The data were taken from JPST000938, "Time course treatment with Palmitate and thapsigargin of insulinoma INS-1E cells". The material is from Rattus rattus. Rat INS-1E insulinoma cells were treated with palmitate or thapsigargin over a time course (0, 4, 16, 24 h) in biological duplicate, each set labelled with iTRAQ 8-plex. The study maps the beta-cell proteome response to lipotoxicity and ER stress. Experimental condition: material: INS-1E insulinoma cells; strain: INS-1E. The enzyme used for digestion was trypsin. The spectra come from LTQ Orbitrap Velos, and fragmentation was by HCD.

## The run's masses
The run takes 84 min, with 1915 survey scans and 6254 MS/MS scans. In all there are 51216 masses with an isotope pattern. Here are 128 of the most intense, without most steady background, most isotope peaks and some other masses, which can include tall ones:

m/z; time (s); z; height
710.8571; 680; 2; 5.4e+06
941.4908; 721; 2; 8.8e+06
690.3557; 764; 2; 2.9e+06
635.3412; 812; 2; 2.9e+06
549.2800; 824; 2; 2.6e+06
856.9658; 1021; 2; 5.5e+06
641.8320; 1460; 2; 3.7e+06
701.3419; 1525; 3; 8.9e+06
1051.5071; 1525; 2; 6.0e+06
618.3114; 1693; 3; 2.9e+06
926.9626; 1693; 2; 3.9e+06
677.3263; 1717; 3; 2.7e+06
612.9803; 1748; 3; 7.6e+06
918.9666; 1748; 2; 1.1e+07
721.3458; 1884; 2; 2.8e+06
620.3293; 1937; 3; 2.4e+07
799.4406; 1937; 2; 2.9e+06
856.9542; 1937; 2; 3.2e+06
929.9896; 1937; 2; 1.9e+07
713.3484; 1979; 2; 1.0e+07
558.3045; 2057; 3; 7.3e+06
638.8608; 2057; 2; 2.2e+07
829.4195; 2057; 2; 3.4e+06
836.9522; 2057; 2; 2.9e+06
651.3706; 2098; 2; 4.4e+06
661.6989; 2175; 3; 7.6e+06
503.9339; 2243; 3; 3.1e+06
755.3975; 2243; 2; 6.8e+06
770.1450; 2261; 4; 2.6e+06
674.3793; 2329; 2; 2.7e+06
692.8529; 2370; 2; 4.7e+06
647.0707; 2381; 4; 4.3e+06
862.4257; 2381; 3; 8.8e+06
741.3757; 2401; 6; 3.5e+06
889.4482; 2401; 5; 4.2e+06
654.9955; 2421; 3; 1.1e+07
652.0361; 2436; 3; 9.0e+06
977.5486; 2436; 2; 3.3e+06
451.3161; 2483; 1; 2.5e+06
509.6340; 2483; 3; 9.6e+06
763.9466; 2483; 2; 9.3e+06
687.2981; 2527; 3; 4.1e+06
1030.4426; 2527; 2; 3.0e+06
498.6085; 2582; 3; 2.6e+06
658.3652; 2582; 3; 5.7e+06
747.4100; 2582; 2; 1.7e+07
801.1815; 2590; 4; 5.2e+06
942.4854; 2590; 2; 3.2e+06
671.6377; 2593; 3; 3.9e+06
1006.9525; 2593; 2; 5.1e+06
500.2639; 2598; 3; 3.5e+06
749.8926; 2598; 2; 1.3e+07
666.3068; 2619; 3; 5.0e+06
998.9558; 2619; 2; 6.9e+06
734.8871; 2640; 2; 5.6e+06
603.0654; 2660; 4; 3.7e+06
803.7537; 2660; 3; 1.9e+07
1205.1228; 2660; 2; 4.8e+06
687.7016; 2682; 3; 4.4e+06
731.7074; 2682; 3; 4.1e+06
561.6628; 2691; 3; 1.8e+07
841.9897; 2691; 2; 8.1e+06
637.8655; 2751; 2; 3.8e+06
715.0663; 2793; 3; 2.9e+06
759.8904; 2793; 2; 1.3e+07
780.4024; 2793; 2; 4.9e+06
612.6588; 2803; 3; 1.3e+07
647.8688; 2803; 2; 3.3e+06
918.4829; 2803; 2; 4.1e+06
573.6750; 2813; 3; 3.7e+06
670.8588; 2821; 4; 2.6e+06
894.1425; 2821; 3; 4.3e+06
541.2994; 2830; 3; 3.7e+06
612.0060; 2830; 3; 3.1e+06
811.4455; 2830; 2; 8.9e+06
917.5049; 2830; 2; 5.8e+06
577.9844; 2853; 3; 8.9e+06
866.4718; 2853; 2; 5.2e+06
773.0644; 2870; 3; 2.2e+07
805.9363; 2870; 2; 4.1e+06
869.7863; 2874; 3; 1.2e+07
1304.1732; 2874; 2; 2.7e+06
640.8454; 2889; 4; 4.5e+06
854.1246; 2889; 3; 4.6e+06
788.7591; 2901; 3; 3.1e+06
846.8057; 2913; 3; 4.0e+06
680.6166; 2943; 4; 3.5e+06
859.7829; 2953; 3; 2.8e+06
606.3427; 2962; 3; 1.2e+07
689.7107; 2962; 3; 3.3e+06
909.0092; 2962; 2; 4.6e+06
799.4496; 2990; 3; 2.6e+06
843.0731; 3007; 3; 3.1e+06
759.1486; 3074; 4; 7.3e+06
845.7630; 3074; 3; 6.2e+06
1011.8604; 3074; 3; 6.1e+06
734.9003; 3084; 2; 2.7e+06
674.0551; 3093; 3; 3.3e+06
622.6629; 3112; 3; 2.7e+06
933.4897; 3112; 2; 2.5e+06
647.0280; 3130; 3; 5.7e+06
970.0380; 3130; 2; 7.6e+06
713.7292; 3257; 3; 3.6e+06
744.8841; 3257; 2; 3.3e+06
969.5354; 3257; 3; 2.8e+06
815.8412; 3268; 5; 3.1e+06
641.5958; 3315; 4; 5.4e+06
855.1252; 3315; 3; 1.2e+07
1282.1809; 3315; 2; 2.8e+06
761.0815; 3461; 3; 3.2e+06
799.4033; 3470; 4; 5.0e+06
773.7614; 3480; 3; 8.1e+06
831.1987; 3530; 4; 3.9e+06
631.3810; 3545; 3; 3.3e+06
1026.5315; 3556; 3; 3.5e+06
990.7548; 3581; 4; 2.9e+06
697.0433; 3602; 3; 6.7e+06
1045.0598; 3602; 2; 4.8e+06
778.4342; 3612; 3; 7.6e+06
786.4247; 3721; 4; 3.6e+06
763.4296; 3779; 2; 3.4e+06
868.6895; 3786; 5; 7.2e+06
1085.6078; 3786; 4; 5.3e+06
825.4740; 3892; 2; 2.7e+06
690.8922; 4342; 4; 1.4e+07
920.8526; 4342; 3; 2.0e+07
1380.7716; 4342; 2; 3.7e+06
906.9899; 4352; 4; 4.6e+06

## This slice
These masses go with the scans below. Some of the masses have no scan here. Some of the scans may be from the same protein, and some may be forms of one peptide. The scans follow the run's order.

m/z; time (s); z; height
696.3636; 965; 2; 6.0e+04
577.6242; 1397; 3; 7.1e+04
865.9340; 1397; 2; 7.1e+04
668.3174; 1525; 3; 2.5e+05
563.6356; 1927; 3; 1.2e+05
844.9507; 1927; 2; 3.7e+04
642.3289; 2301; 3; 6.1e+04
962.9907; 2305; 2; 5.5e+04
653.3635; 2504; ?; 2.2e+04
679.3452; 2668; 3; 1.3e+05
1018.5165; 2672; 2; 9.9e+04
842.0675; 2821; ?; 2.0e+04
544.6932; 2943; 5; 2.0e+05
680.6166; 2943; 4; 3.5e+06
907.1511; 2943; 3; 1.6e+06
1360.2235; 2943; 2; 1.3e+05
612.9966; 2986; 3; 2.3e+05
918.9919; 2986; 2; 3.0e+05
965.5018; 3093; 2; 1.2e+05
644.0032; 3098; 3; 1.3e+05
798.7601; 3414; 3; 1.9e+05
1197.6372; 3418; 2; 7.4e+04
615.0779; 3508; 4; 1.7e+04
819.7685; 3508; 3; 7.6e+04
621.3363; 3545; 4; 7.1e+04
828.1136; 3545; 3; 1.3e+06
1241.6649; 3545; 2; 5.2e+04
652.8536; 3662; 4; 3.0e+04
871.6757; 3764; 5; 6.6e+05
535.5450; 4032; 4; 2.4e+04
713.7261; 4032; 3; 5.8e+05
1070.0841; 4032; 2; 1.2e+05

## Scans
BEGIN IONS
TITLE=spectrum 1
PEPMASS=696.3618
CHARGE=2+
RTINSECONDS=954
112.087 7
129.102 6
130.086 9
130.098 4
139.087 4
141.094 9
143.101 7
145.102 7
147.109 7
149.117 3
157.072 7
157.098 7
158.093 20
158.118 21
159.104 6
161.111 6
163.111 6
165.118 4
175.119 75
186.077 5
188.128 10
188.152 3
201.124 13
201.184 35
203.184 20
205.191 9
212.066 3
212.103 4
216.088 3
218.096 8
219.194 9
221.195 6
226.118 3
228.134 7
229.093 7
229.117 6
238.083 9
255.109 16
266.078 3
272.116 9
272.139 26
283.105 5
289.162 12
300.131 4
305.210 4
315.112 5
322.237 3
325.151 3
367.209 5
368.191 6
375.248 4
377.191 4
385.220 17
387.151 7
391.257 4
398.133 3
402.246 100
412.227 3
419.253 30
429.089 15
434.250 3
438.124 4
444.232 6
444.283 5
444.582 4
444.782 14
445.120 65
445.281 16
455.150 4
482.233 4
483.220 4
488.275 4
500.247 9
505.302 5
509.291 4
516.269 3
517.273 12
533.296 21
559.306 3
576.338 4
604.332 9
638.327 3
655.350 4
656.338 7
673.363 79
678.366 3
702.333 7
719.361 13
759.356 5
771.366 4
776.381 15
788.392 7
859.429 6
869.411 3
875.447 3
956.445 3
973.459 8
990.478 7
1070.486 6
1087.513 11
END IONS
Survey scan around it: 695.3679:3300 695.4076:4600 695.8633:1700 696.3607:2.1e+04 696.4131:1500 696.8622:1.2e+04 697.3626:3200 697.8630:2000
Sequences that fit: none found

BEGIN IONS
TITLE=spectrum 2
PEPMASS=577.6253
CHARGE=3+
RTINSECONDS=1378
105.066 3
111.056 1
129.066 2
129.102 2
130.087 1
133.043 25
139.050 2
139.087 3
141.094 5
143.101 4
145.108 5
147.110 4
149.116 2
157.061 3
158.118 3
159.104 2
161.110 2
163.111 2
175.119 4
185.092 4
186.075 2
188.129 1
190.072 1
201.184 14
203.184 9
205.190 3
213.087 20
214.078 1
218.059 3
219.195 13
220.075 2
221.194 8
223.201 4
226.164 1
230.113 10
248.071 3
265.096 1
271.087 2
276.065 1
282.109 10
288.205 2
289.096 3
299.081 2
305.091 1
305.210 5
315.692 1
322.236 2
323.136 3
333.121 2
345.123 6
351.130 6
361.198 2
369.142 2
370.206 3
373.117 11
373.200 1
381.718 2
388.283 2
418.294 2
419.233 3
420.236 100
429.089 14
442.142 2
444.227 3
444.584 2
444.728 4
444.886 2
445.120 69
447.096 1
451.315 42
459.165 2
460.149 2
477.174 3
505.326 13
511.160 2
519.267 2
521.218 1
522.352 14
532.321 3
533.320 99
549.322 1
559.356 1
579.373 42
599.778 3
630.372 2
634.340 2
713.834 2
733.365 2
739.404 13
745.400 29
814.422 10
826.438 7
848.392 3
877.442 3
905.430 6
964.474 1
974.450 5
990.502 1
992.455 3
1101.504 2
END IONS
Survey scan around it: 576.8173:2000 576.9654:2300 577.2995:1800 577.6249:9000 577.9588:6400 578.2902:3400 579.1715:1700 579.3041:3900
Sequences that fit: {"[+304.2054]-DIPDC[+57.0215]SC[+57.0215]GAK[+304.2054]": "99%"}
Protein: Programmed cell death protein 2 (Pdcd2, P47816, Rattus norvegicus)
Fragment annotation:
GA internal	129.066
imm(C(cam))	133.043
PD-CO internal	185.092
PD internal	213.087
C[+57.0215]G internal	218.059
C[+57.0215]S-CO internal	220.075
y1²⁺	226.164
C[+57.0215]S internal	248.071
DC[+57.0215] internal	276.065
C[+57.0215]GA internal	289.096
SC[+57.0215]G internal	305.091
intact tag	305.210
y4²⁺	370.206
PDC[+57.0215] internal	373.117
b1	420.236
y1	451.315
PDC[+57.0215]S internal	460.149
a2	505.326
y2	522.352
b2	533.320
y3	579.373
y8²⁺	599.778
b3	630.372
y4	739.404
b4	745.400
y5	826.438
a5	877.442
b5	905.430
a6	964.474
b6-H2O	974.450
b6	992.455
y7	1101.504

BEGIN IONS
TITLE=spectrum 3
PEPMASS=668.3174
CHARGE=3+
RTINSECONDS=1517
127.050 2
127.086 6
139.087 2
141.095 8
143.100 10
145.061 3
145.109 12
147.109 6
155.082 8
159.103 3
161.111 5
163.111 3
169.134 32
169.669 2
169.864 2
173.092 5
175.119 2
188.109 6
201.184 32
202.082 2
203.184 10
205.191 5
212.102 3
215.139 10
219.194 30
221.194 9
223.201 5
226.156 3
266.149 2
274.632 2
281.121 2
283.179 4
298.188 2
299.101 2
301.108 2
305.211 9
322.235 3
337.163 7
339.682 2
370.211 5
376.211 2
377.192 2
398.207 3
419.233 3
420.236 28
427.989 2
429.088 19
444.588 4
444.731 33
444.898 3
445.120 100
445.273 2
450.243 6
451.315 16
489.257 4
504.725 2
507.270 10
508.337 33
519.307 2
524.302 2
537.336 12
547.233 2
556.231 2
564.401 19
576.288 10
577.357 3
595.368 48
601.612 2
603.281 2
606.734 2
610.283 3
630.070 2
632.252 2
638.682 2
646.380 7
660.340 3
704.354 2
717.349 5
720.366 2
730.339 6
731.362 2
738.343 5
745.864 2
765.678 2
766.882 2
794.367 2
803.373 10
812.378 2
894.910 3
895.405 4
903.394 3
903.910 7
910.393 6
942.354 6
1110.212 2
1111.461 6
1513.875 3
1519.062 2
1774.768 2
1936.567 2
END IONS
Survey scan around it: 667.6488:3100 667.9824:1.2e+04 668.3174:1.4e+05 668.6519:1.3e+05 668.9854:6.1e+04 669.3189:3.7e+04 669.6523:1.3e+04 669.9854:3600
Sequences that fit: unassigned

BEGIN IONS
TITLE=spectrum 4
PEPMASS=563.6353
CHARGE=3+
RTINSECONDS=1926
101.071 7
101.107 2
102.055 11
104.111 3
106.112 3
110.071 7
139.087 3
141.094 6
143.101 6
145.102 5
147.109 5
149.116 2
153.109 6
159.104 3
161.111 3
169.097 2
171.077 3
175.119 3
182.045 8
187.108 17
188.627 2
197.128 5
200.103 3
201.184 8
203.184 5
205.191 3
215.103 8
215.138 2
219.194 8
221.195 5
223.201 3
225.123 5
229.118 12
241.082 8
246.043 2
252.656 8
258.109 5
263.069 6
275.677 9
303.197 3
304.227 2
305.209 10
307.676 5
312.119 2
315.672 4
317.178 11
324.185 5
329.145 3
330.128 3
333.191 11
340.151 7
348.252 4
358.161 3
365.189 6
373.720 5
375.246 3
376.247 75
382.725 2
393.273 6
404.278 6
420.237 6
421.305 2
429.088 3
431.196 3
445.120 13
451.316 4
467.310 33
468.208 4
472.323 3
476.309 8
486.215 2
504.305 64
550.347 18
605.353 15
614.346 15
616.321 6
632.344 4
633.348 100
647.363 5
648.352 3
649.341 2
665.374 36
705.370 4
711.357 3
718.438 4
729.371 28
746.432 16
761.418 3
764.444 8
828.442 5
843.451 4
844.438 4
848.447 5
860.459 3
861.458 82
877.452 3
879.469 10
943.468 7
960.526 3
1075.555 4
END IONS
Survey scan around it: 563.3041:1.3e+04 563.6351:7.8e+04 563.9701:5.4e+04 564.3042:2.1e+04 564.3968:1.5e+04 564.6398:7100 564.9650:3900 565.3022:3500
Sequences that fit: {"[+304.2054]-AQELDVDM[+31.9898]K[+304.2054]": "90%"}
Protein: NADH dehydrogenase [ubiquinone] iron-sulfur protein 8, mitochondrial (Ndufs8, A0A8I6AL00, Rattus norvegicus)
Fragment annotation:
imm(Q)	101.071
imm(E)	102.055
DV-CO internal	187.108
DV internal	215.103
LD internal	229.118
QE internal	258.109
intact tag	305.209
y2²⁺	307.676
DVD internal	330.128
ELD-H2O internal	340.151
a1	348.252
ELD internal	358.161
y3²⁺	365.189
b1	376.247
y1	451.316
a2	476.309
QELD internal	486.215
b2	504.305
a3	605.353
y2	614.346
b3-NH3	616.321
b3	633.348
y3-H2O	711.357
a4	718.438
y3	729.371
b4	746.432
y4	828.442
b5-H2O	843.451
b5-NH3	844.438
b5	861.458
y5	943.468
b6	960.526
b7	1075.555

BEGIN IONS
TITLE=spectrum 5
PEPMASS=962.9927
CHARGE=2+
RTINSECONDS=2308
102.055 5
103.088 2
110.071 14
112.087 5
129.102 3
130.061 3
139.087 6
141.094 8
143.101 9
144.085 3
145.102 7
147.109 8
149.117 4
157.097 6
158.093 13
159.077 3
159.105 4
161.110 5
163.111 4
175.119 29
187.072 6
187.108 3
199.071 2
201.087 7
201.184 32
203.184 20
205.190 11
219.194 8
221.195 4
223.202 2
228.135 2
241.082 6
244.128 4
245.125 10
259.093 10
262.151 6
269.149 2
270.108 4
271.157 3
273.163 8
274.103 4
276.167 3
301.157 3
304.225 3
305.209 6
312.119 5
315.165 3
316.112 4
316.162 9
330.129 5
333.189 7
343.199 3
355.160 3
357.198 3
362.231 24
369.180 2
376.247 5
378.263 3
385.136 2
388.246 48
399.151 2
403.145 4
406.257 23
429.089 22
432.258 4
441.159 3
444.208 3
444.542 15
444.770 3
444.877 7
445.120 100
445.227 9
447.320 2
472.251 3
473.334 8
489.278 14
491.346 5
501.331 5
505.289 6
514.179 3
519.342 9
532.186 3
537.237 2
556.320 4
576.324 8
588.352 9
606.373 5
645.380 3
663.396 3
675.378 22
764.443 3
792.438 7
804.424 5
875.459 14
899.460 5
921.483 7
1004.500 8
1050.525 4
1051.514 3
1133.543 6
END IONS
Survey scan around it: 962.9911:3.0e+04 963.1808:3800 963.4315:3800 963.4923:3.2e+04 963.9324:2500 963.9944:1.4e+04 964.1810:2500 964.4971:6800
Sequences that fit: {"[+304.2054]-TLSGEEEAESVGVASR": "99%"}
Protein: BLOC-1-related complex subunit 6 (Borcs6, Q66H43, Rattus norvegicus)
Fragment annotation:
imm(E)	102.055
imm(R-NH3)	112.087
y1-NH3	158.093
y1	175.119
GVA internal	228.135
SVG internal	244.128
y2-NH3	245.125
y2	262.151
SGE internal	274.103
intact tag	305.209
EEA-H2O internal	312.119
GVAS internal	315.165
GEE internal	316.112
y3-NH3	316.162
EEA internal	330.129
y3	333.189
SVGV internal	343.199
a1	378.263
SGEE internal	403.145
b1	406.257
y4	432.258
y5-NH3	472.251
y5	489.278
a2	491.346
b2-H2O	501.331
b2	519.342
y6	588.352
b3	606.373
b4-H2O	645.380
b4	663.396
y7	675.378
a5	764.443
b5	792.438
y8	804.424
y9	875.459
b6	921.483
y10	1004.500
b7	1050.525
b7 13C	1051.514
y11	1133.543

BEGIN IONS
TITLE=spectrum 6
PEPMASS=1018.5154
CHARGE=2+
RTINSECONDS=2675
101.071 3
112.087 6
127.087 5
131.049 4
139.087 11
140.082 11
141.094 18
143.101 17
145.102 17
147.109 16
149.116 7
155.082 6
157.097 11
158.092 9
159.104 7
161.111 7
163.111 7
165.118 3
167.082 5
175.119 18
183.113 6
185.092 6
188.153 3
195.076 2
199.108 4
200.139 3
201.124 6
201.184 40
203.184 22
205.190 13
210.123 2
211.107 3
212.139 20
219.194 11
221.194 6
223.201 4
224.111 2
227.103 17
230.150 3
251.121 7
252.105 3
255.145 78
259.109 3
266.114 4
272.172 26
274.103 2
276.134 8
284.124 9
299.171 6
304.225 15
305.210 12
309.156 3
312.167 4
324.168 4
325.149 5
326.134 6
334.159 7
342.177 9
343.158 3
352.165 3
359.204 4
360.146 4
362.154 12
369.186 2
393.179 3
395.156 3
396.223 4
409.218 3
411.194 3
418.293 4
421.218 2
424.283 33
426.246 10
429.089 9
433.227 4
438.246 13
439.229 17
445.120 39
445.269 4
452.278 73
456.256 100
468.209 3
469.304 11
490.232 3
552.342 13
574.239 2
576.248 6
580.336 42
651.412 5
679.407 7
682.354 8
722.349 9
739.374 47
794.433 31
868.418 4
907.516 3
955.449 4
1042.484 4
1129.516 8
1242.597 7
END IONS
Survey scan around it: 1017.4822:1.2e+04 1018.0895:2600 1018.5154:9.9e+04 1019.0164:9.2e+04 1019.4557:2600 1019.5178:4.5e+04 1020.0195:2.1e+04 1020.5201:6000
Sequences that fit: {"[+304.2054]-FQVDISSSEGPEPSPR": "99%"}
Protein: Serine/threonine-protein kinase BRSK1 (Brsk1, B2DD29, Rattus norvegicus)
Fragment annotation:
imm(Q)	101.071
imm(R-NH3)	112.087
GP-CO internal	127.087
GP internal	155.082
PS-CO internal	157.097
y1-NH3	158.092
PS-H2O internal	167.082
y1	175.119
IS-H2O internal	183.113
PS internal	185.092
PE-CO internal	199.108
IS internal	201.124
PE internal	227.103
y2-NH3	255.145
EGP-H2O internal	266.114
y2	272.172
SEG internal	274.103
EGP internal	284.124
intact tag	305.210
y3-NH3	342.177
QVD internal	343.158
y3	359.204
PEPS internal	411.194
a1	424.283
y4-H2O	438.246
y4-NH3	439.229
b1	452.278
y4	456.256
a2	552.342
b2	580.336
a3	651.412
b3	679.407
y6	682.354
y7-NH3	722.349
y7	739.374
b4	794.433
y8	868.418
b5	907.516
y9	955.449
y10	1042.484
y11	1129.516
y12	1242.597

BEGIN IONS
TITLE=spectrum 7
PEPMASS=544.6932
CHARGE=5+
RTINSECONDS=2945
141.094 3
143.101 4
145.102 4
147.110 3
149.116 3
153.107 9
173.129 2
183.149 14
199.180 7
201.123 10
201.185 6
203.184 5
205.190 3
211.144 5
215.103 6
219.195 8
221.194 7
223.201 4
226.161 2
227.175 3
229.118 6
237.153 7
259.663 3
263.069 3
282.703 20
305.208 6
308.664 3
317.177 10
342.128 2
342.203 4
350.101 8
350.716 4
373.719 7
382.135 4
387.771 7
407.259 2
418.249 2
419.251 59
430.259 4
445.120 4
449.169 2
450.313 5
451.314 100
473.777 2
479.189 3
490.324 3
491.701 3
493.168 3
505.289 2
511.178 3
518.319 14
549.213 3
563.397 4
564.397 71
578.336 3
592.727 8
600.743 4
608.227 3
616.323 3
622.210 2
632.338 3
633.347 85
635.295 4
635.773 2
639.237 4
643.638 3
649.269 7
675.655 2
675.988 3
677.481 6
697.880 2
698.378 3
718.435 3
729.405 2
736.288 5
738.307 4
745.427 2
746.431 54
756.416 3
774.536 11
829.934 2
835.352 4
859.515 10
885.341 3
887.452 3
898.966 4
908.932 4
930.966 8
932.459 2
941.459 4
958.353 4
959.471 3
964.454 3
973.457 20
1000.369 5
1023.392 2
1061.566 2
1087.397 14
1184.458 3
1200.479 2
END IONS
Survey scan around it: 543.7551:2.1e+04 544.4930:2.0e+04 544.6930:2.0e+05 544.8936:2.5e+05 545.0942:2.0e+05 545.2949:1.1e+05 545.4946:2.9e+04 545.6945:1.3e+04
Sequences that fit: {"[+304.2054]-NVDLLSDM[+15.9949]VQEHDEPILK[+304.2054]": "99%"}
Protein: Nucleosome assembly protein 1-like 1 (Q6P769, Rattus norvegicus)
Fragment annotation:
LS-CO internal	173.129
PI-CO internal	183.149
LL-CO internal	199.180
LS internal	201.123
PI internal	211.144
VD internal	215.103
y1²⁺	226.161
LL internal	227.175
DL internal	229.118
DM[+15.9949] internal	263.069
y2²⁺	282.703
intact tag	305.208
DEP internal	342.128
DLL internal	342.203
SDM[+15.9949] internal	350.101
EHD internal	382.135
y4²⁺	387.771
b1	419.251
SDM[+15.9949]V internal	449.169
y1	451.314
HDEP internal	479.189
a2	490.324
EHDE internal	511.178
b2	518.319
y2	564.397
y7²⁺	578.336
b3-NH3	616.323
b3	633.347
y3	677.481
y9-H2O²⁺	697.880
y9-NH3²⁺	698.378
a4	718.435
b4-NH3	729.405
b4	746.431
y10²⁺	756.416
y4	774.536
y11²⁺	829.934
b5	859.515
y12²⁺	887.452
y13-CH4SO²⁺	898.966
b13²⁺	908.932
y13²⁺	930.966
b14-H2O²⁺	964.454
b14²⁺	973.457
b7	1061.566

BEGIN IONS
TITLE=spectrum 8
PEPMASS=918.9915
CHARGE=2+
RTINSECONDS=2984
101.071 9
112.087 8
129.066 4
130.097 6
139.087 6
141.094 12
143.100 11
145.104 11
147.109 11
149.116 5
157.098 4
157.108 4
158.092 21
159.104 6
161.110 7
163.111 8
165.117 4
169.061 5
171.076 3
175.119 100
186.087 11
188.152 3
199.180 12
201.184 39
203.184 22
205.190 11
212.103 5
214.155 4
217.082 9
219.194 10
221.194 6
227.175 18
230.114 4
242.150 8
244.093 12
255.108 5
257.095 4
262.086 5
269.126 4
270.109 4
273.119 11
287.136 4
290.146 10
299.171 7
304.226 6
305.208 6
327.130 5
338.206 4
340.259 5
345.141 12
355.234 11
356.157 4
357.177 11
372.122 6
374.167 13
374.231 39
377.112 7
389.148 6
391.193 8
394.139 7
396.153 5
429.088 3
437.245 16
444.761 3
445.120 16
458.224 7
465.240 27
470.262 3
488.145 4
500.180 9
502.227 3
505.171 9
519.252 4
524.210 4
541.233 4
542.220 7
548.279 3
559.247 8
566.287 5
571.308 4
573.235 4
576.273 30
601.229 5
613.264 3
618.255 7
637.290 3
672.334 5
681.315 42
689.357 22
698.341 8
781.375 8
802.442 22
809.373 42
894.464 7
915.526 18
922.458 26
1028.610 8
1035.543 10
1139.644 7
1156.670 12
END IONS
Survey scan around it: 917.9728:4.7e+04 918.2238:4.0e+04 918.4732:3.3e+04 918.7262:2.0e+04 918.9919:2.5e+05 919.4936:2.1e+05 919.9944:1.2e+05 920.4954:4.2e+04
Sequences that fit: {"[+304.2054]-C[+57.0215]TDQLLLLGQTDR": "99%"}
Protein: WD repeat domain 11 (Wdr11, A0A8I6ACB1, Rattus norvegicus)
Fragment annotation:
imm(Q)	101.071
imm(R-NH3)	112.087
y1-H2O	157.108
y1-NH3	158.092
y1	175.119
GQ internal	186.087
LL-CO internal	199.180
QT-H2O internal	212.103
QL-CO internal	214.155
TD internal	217.082
LL internal	227.175
QT internal	230.114
QL internal	242.150
DQ internal	244.093
GQT-H2O internal	269.126
y2-NH3	273.119
GQT internal	287.136
y2	290.146
LGQ internal	299.171
intact tag	305.208
TDQ-H2O internal	327.130
LLL internal	340.259
TDQ internal	345.141
QLL internal	355.234
DQL internal	357.177
y3-NH3	374.167
y3	391.193
a1	437.245
TDQL internal	458.224
b1	465.240
DQLL internal	470.262
y4-NH3	502.227
y4	519.252
b2-H2O	548.279
y5-NH3	559.247
b2	566.287
y5	576.273
y6-NH3	672.334
b3	681.315
y6	689.357
a4	781.375
y7	802.442
b4	809.373
a5	894.464
y8	915.526
b5	922.458
y9	1028.610
b6	1035.543
y10-NH3	1139.644
y10	1156.670

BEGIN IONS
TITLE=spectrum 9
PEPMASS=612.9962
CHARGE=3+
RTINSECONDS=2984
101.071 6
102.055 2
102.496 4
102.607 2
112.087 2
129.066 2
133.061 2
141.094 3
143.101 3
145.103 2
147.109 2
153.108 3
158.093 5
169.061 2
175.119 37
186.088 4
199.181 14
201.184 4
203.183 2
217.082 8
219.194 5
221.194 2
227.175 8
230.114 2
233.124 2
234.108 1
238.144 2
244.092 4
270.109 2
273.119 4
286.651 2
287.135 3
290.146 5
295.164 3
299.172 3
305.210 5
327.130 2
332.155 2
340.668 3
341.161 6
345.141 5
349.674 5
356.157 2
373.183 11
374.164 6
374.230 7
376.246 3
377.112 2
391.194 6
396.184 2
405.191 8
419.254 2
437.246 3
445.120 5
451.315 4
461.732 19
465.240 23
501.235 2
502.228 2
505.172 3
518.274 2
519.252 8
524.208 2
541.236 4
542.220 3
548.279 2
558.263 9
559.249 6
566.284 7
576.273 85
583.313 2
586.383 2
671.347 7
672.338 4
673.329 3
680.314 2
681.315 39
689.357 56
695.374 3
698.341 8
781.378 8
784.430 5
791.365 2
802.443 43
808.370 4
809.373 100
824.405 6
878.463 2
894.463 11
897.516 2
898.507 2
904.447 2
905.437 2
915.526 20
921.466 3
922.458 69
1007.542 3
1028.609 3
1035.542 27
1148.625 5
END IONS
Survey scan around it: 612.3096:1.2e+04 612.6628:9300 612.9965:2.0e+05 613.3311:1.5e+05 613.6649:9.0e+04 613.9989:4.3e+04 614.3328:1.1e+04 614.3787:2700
The same neutral mass as scan 8, at another charge and at about the same time. Shared peaks include that scan's y2, y3, y4, y5, y6, y7, y8 and y9.
Sequences that fit: {"[+304.2054]-C[+57.0215]TDQLLLLGQTDR": "99%"}
Protein: WD repeat domain 11 (Wdr11, A0A8I6ACB1, Rattus norvegicus)
Fragment annotation:
imm(Q)	101.071
imm(R-NH3)	112.087
y1-NH3	158.093
y1	175.119
GQ internal	186.088
LL-CO internal	199.181
TD internal	217.082
LL internal	227.175
QT internal	230.114
DQ internal	244.092
y2-NH3	273.119
GQT internal	287.135
y2	290.146
LGQ internal	299.172
intact tag	305.210
TDQ-H2O internal	327.130
TDQ internal	345.141
y3-H2O	373.183
y3-NH3	374.164
y3	391.194
a1	437.246
b1	465.240
y4-H2O	501.235
y4-NH3	502.228
y4	519.252
b2-H2O	548.279
y5-H2O	558.263
y5-NH3	559.249
y5	576.273
y6-H2O	671.347
y6-NH3	672.338
b3	681.315
y6	689.357
a4	781.378
y7-H2O	784.430
b4-H2O	791.365
y7	802.443
b4	809.373
a5	894.463
y8-H2O	897.516
y8-NH3	898.507
b5-H2O	904.447
b5-NH3	905.437
y8	915.526
b5	922.458
a6	1007.542
y9	1028.609
b6	1035.542
b7	1148.625

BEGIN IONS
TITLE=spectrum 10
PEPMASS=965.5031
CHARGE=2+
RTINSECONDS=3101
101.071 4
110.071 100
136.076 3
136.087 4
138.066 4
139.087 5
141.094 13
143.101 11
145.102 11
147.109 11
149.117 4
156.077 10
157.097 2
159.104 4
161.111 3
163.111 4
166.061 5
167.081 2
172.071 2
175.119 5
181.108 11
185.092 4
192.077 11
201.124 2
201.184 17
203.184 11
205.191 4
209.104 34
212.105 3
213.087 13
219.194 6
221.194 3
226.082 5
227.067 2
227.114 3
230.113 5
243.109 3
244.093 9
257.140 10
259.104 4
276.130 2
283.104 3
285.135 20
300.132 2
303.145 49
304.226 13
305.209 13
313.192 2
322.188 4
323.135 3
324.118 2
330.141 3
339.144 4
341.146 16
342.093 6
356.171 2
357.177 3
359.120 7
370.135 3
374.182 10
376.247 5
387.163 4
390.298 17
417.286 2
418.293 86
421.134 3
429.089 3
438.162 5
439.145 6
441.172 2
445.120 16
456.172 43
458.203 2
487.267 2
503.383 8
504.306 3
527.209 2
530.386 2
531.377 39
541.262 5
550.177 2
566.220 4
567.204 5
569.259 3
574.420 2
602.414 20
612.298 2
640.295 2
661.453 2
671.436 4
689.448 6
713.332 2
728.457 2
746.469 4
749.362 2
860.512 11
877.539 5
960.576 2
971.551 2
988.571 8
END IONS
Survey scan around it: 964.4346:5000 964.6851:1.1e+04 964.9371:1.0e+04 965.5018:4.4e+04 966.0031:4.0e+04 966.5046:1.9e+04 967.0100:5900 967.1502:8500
Sequences that fit: {"[+304.2054]-LLASGNQPDQDIAHF": "99%"}
Protein: Microtubule-actin cross-linking factor 1 (Macf1, D3ZHV2, Rattus norvegicus)
Fragment annotation:
imm(Q)	101.071
imm(H)	110.071
GN internal	172.071
AH-CO internal	181.108
PD-CO internal	185.092
AH internal	209.104
PD internal	213.087
NQ internal	243.109
DQ internal	244.093
SGN internal	259.104
y2-H2O	285.135
GNQ internal	300.132
y2	303.145
intact tag	305.209
IAH internal	322.188
ASGN internal	330.141
QPD internal	341.146
y3-H2O	356.171
QDI internal	357.177
DQD internal	359.120
y3	374.182
SGNQ internal	387.163
a1	390.298
b1	418.293
PDQD internal	456.172
y4	487.267
a2	503.383
b2	531.377
PDQDI internal	569.259
a3	574.420
b3	602.414
PDQDIA internal	640.295
a4	661.453
b4-H2O	671.436
b4	689.448
y6-NH3	713.332
b5-H2O	728.457
b5	746.469
b6	860.512
a7	960.576
b7-NH3	971.551
b7	988.571

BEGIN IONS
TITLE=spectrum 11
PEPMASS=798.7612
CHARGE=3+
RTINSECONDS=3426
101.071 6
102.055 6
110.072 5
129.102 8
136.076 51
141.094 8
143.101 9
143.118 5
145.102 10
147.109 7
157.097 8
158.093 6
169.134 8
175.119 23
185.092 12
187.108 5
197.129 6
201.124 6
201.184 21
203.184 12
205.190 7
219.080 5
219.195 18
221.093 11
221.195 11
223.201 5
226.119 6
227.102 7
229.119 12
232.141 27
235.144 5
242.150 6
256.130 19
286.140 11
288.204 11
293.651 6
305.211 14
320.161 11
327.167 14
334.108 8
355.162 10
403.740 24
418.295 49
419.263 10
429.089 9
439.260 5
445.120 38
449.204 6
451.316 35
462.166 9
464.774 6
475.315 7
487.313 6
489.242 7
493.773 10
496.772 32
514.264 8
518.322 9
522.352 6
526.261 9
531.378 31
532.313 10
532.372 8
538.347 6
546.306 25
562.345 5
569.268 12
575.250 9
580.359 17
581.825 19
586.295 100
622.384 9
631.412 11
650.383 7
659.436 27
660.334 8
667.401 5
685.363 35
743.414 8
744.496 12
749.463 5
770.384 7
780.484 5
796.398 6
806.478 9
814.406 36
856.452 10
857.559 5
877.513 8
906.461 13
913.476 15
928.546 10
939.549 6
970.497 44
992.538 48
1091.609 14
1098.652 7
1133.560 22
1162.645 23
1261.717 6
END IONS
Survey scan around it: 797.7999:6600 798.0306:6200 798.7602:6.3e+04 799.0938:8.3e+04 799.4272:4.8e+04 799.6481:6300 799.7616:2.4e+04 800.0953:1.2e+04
Sequences that fit: {"[+304.2054]-LLQM[+15.9949]ADVAVYGVEVPGAEGR": "99%"}
Protein: Arachidonate--CoA ligase (Slc27a4, A6JTS4, Rattus norvegicus)
Fragment annotation:
imm(Q)	101.071
imm(E)	102.055
GV-CO internal	129.102
imm(Y)	136.076
GV internal	157.097
y1-NH3	158.093
VP-CO internal	169.134
y1	175.119
VP internal	197.129
VE-CO internal	201.124
M[+15.9949]A internal	219.080
YG internal	221.093
PGA internal	226.119
VE internal	229.119
y2	232.141
LQ internal	242.150
ADV internal	286.140
y6²⁺	293.651
intact tag	305.211
VYG internal	320.161
M[+15.9949]AD internal	334.108
PGAE internal	355.162
b1	418.295
YGVE internal	449.204
QM[+15.9949]AD internal	462.166
y5	489.242
b2	531.378
y6-NH3	569.268
y6	586.295
b3	659.436
y7	685.363
y8-H2O	796.398
b4	806.478
y8	814.406
b5	877.513
y9	913.476
b6-CH4SO	928.546
y10	970.497
b6	992.538
b7	1091.609
b8-CH4SO	1098.652
y11	1133.560
b8	1162.645
b9	1261.717

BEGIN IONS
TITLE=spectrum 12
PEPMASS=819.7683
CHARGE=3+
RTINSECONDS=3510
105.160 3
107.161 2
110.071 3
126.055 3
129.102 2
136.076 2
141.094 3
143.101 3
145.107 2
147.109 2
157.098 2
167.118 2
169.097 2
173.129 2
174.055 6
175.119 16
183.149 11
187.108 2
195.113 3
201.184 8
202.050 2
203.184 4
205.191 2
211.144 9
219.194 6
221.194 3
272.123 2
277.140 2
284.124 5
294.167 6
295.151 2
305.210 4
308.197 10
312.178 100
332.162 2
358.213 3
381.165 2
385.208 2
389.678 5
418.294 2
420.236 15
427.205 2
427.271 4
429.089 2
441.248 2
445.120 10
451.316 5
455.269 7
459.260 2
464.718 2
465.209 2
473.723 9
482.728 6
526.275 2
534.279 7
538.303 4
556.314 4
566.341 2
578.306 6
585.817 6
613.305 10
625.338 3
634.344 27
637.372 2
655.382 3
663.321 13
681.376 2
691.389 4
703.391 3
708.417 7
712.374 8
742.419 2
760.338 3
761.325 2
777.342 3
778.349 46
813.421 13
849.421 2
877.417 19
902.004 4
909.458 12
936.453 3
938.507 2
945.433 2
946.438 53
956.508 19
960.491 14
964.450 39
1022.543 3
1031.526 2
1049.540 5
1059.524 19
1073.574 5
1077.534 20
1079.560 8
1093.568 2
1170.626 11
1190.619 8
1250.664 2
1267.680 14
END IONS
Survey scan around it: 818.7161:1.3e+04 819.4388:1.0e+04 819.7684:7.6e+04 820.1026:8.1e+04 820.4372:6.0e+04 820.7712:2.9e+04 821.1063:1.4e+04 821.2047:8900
Sequences that fit: {"[+304.2054]-N[+0.9840]NEDVSIIPPLFTVSVDHR": "95%"}
Protein: Translocon-associated protein subunit delta (Ssr4, Q07984, Rattus norvegicus)
Fragment annotation:
imm(H)	110.071
PP-CO internal	167.118
VS-H2O internal	169.097
y1	175.119
IP-CO internal	183.149
VS internal	187.108
PP internal	195.113
IP internal	211.144
y2-H2O	294.167
y2-NH3	295.151
intact tag	305.210
IPP internal	308.197
y2	312.178
PLF internal	358.213
b1	420.236
y3	427.205
PPLF internal	455.269
PLFT internal	459.260
y4	526.275
b2	534.279
PPLFT internal	556.314
y10²⁺	585.817
y5	613.305
y11-H2O²⁺	625.338
y11²⁺	634.344
PPLFTV internal	655.382
b3	663.321
y6	712.374
b4-H2O	760.338
b4-NH3	761.325
b4	778.349
y7	813.421
a5	849.421
b5	877.417
a6	936.453
b6-H2O	946.438
y8	960.491
b6	964.450
a7	1049.540
b7-H2O	1059.524
y9	1073.574
b7	1077.534
y10	1170.626
b8	1190.619
y11-NH3	1250.664
y11	1267.680

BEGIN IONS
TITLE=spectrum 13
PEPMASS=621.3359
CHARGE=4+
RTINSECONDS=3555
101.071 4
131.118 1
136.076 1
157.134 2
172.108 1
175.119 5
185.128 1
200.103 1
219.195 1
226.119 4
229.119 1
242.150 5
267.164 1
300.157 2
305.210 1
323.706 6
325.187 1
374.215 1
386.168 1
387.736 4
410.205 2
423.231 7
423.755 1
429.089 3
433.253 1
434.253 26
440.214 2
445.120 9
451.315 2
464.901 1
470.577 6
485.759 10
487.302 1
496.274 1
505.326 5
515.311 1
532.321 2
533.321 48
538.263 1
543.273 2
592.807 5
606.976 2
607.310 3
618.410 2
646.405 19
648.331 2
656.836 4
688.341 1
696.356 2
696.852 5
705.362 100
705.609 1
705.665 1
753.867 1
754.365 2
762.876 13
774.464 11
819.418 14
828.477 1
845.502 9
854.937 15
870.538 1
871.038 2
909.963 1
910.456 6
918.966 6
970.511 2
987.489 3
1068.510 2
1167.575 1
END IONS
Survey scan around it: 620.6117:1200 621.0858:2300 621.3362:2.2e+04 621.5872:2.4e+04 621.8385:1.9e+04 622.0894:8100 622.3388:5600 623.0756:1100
Sequences that fit: {"[+304.2054]-EVLQALDPQVDYLRDFTR": "99%"}
Protein: Microtubule-actin cross-linking factor 1 (Macf1, D3ZHV2, Rattus norvegicus)
Fragment annotation:
imm(Q)	101.071
imm(Y)	136.076
AL-CO internal	157.134
QA-CO internal	172.108
y1	175.119
AL internal	185.128
QA internal	200.103
PQ internal	226.119
LD internal	229.119
LQ internal	242.150
ALD internal	300.157
intact tag	305.210
PQV internal	325.187
y3	423.231
YLR internal	433.253
b1	434.253
DPQV internal	440.214
y11³⁺	470.577
y7²⁺	485.759
a2	505.326
b2-H2O	515.311
b2	533.321
y4	538.263
y8²⁺	543.273
y9²⁺	592.807
a3	618.410
b3	646.405
y10²⁺	656.836
y11-H2O²⁺	696.356
y11-NH3²⁺	696.852
y11²⁺	705.362
y12-H2O²⁺	753.867
y12-NH3²⁺	754.365
y12²⁺	762.876
b4	774.464
y13²⁺	819.418
b5-NH3	828.477
b5	845.502
y14²⁺	854.937
y15-H2O²⁺	909.963
y15-NH3²⁺	910.456
y15²⁺	918.966
y7	970.511
y8-NH3	1068.510
y9-NH3	1167.575

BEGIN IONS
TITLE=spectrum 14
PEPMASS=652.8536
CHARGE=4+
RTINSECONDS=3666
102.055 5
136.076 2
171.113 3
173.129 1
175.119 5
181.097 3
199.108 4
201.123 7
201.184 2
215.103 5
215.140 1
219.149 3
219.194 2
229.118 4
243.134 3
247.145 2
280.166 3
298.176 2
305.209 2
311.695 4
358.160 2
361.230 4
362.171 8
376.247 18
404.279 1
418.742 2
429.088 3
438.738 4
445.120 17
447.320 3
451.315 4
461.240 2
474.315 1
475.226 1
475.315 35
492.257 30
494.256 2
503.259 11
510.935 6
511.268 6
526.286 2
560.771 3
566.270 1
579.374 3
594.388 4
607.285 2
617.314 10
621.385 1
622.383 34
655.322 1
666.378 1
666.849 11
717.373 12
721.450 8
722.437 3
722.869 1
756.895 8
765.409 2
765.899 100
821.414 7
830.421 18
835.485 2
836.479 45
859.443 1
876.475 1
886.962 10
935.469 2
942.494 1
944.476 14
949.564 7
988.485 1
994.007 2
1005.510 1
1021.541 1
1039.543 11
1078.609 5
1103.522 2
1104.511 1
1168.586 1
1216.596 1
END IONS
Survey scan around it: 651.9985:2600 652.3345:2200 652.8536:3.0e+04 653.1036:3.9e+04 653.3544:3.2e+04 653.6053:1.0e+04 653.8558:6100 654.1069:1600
Sequences that fit: {"[+304.2054]-AVFVDLEPTVIDEIRN[+0.9840]GPYR": "99%"}
Protein: Tubulin alpha-4A chain (Tuba4a, Q5XIF6, Rattus norvegicus)
Fragment annotation:
imm(E)	102.055
imm(Y)	136.076
PT-CO internal	171.113
TV-CO internal	173.129
y1	175.119
PT-H2O internal	181.097
PT internal	199.108
TV internal	201.123
VD internal	215.103
LE-CO internal	215.140
VF-CO internal	219.149
DL internal	229.118
LE internal	243.134
VF internal	247.145
PTV-H2O internal	280.166
PTV internal	298.176
intact tag	305.209
DLE internal	358.160
FVD internal	362.171
b1	376.247
y7²⁺	438.738
a2	447.320
VFVD internal	461.240
y4-NH3	475.226
b2	475.315
y4	492.257
y8-H2O²⁺	494.256
y8²⁺	503.259
y13³⁺	510.935
y13³⁺ 13C	511.268
PTVID internal	526.286
y9²⁺	560.771
a3	594.388
y5	607.285
y10²⁺	617.314
b3	622.383
PTVIDE internal	655.322
y11²⁺	666.849
y12²⁺	717.373
b4	721.450
y13-H2O²⁺	756.895
y13²⁺	765.899
y14-H2O²⁺	821.414
y14²⁺	830.421
b5	836.479
y7-NH3	859.443
y7	876.475
y15²⁺	886.962
y16-H2O²⁺	935.469
y16²⁺	944.476
b6	949.564
y8-NH3	988.485
y17²⁺	994.007
y8	1005.510
b7	1078.609
y10-NH3	1216.596

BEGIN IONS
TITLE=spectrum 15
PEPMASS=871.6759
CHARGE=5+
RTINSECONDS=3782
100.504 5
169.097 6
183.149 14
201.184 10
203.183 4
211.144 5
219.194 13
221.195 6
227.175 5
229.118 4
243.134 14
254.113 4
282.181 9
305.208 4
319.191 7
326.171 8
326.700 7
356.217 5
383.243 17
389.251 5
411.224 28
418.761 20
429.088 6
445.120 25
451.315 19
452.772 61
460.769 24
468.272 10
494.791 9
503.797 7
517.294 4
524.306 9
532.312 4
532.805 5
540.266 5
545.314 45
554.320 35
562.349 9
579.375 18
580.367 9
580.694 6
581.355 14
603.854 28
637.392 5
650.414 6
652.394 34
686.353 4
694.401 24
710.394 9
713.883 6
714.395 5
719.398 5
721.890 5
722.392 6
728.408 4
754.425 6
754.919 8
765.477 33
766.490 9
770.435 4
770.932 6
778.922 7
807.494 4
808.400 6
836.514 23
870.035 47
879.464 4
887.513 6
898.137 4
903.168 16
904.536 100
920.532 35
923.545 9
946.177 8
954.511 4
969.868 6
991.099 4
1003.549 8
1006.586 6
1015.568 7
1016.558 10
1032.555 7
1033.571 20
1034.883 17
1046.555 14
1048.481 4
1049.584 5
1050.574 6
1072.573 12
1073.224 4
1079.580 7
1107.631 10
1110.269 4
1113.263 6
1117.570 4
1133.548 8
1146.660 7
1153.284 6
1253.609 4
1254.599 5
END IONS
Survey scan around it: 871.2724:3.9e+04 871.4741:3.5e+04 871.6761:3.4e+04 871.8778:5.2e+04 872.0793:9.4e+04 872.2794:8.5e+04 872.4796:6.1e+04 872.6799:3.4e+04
Sequences that fit: no confident match

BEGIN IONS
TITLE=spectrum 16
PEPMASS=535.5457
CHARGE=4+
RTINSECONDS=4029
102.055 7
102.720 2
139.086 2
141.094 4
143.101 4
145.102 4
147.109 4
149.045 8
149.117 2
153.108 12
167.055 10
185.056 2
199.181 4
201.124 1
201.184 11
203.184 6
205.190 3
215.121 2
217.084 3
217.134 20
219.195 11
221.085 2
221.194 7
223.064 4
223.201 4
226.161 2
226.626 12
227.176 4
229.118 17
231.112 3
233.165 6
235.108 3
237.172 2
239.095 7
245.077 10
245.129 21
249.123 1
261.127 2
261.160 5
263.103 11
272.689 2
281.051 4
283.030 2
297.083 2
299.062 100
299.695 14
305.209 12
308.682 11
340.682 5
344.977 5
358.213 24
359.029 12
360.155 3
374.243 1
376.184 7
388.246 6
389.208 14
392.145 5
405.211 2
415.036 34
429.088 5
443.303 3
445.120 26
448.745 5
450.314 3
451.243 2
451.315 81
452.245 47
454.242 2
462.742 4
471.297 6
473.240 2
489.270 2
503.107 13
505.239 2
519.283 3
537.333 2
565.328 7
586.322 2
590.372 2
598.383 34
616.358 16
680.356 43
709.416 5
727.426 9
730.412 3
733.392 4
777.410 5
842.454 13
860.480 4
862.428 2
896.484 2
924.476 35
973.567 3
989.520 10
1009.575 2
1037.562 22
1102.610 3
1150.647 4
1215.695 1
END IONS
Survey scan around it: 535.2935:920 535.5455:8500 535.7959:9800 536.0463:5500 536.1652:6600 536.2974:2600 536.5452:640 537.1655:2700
Sequences that fit: {"[+304.2054]-M[+15.9949]LDPFLLFDEFK[+304.2054]": "99%"}
Protein: Pirin (Pir, Q5M827, Rattus norvegicus)
Fragment annotation:
imm(E)	102.055
y1²⁺	226.161
y2²⁺	299.695
intact tag	305.209
PFL internal	358.213
DPF internal	360.155
FLL internal	374.243
LFD internal	376.184
FDE internal	392.145
y1	451.315
b1	452.245
PFLL internal	471.297
LDPF internal	473.240
LLFD internal	489.270
a2	537.333
b2	565.328
y2	598.383
b3-CH4SO	616.358
b3	680.356
y3-H2O	709.416
y3	727.426
y9²⁺	730.412
PFLLFD internal	733.392
b4	777.410
y4	842.454
b5-CH4SO	860.480
a5	896.484
b5	924.476
b6-CH4SO	973.567
y5	989.520
a6	1009.575
b6	1037.562
y6	1102.610
b7	1150.647
y7	1215.695

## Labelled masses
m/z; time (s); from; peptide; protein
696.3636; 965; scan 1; no label; -
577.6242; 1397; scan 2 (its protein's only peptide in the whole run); [+304.2054]-DIPDC[+57.0215]SC[+57.0215]GAK[+304.2054]; Pdcd2 (rests on one peptide)
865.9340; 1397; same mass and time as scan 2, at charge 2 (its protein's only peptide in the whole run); [+304.2054]-DIPDC[+57.0215]SC[+57.0215]GAK[+304.2054]; Pdcd2 (rests on one peptide)
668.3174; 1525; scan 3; no label; -
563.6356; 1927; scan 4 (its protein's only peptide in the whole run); [+304.2054]-AQELDVDM[+31.9898]K[+304.2054]; Ndufs8 (rests on one peptide)
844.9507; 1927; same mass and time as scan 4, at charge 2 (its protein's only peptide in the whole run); [+304.2054]-AQELDVDM[+31.9898]K[+304.2054]; Ndufs8 (rests on one peptide)
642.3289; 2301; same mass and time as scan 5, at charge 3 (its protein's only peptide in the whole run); [+304.2054]-TLSGEEEAESVGVASR; Borcs6 (rests on one peptide)
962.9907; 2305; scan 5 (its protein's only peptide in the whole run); [+304.2054]-TLSGEEEAESVGVASR; Borcs6 (rests on one peptide)
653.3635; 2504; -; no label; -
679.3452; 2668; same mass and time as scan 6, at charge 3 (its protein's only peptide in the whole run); [+304.2054]-FQVDISSSEGPEPSPR; Brsk1 (rests on one peptide)
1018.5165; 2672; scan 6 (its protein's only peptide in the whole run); [+304.2054]-FQVDISSSEGPEPSPR; Brsk1 (rests on one peptide)
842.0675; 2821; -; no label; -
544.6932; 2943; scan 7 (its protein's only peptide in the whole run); [+304.2054]-NVDLLSDM[+15.9949]VQEHDEPILK[+304.2054]; Nucleosome assembly protein 1-like 1 (Q6P769) (rests on one peptide)
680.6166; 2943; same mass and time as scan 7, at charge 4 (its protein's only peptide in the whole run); [+304.2054]-NVDLLSDM[+15.9949]VQEHDEPILK[+304.2054]; Nucleosome assembly protein 1-like 1 (Q6P769) (rests on one peptide)
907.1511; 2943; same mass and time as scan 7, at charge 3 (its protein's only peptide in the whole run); [+304.2054]-NVDLLSDM[+15.9949]VQEHDEPILK[+304.2054]; Nucleosome assembly protein 1-like 1 (Q6P769) (rests on one peptide)
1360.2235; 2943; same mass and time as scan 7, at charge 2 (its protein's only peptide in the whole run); [+304.2054]-NVDLLSDM[+15.9949]VQEHDEPILK[+304.2054]; Nucleosome assembly protein 1-like 1 (Q6P769) (rests on one peptide)
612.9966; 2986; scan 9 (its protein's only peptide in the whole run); [+304.2054]-C[+57.0215]TDQLLLLGQTDR; Wdr11 (rests on one peptide)
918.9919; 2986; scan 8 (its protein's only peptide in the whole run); [+304.2054]-C[+57.0215]TDQLLLLGQTDR; Wdr11 (rests on one peptide)
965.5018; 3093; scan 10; [+304.2054]-LLASGNQPDQDIAHF; Macf1
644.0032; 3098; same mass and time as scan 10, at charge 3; [+304.2054]-LLASGNQPDQDIAHF; Macf1
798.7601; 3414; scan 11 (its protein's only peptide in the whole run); [+304.2054]-LLQM[+15.9949]ADVAVYGVEVPGAEGR; Slc27a4 (rests on one peptide)
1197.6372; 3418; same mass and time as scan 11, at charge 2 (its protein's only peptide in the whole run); [+304.2054]-LLQM[+15.9949]ADVAVYGVEVPGAEGR; Slc27a4 (rests on one peptide)
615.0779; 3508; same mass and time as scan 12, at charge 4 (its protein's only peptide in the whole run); [+304.2054]-N[+0.9840]NEDVSIIPPLFTVSVDHR; Ssr4 (rests on one peptide)
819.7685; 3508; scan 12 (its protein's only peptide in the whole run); [+304.2054]-N[+0.9840]NEDVSIIPPLFTVSVDHR; Ssr4 (rests on one peptide)
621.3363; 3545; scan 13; [+304.2054]-EVLQALDPQVDYLRDFTR; Macf1
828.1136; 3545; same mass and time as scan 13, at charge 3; [+304.2054]-EVLQALDPQVDYLRDFTR; Macf1
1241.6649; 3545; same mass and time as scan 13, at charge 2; [+304.2054]-EVLQALDPQVDYLRDFTR; Macf1
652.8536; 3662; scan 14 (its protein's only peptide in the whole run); [+304.2054]-AVFVDLEPTVIDEIRN[+0.9840]GPYR; Tuba4a (rests on one peptide)
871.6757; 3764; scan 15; no label; -
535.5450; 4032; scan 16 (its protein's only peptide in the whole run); [+304.2054]-M[+15.9949]LDPFLLFDEFK[+304.2054]; Pir (rests on one peptide)
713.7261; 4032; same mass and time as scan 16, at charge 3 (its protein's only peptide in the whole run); [+304.2054]-M[+15.9949]LDPFLLFDEFK[+304.2054]; Pir (rests on one peptide)
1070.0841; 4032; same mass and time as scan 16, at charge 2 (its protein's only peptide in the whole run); [+304.2054]-M[+15.9949]LDPFLLFDEFK[+304.2054]; Pir (rests on one peptide)

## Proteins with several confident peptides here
- Scans 10 and 13: 2 peptides of Microtubule-actin cross-linking factor 1 (Macf1, D3ZHV2, Rattus norvegicus). These scans cover residues 2176-2190 and 2995-3012 of its 5430 residues.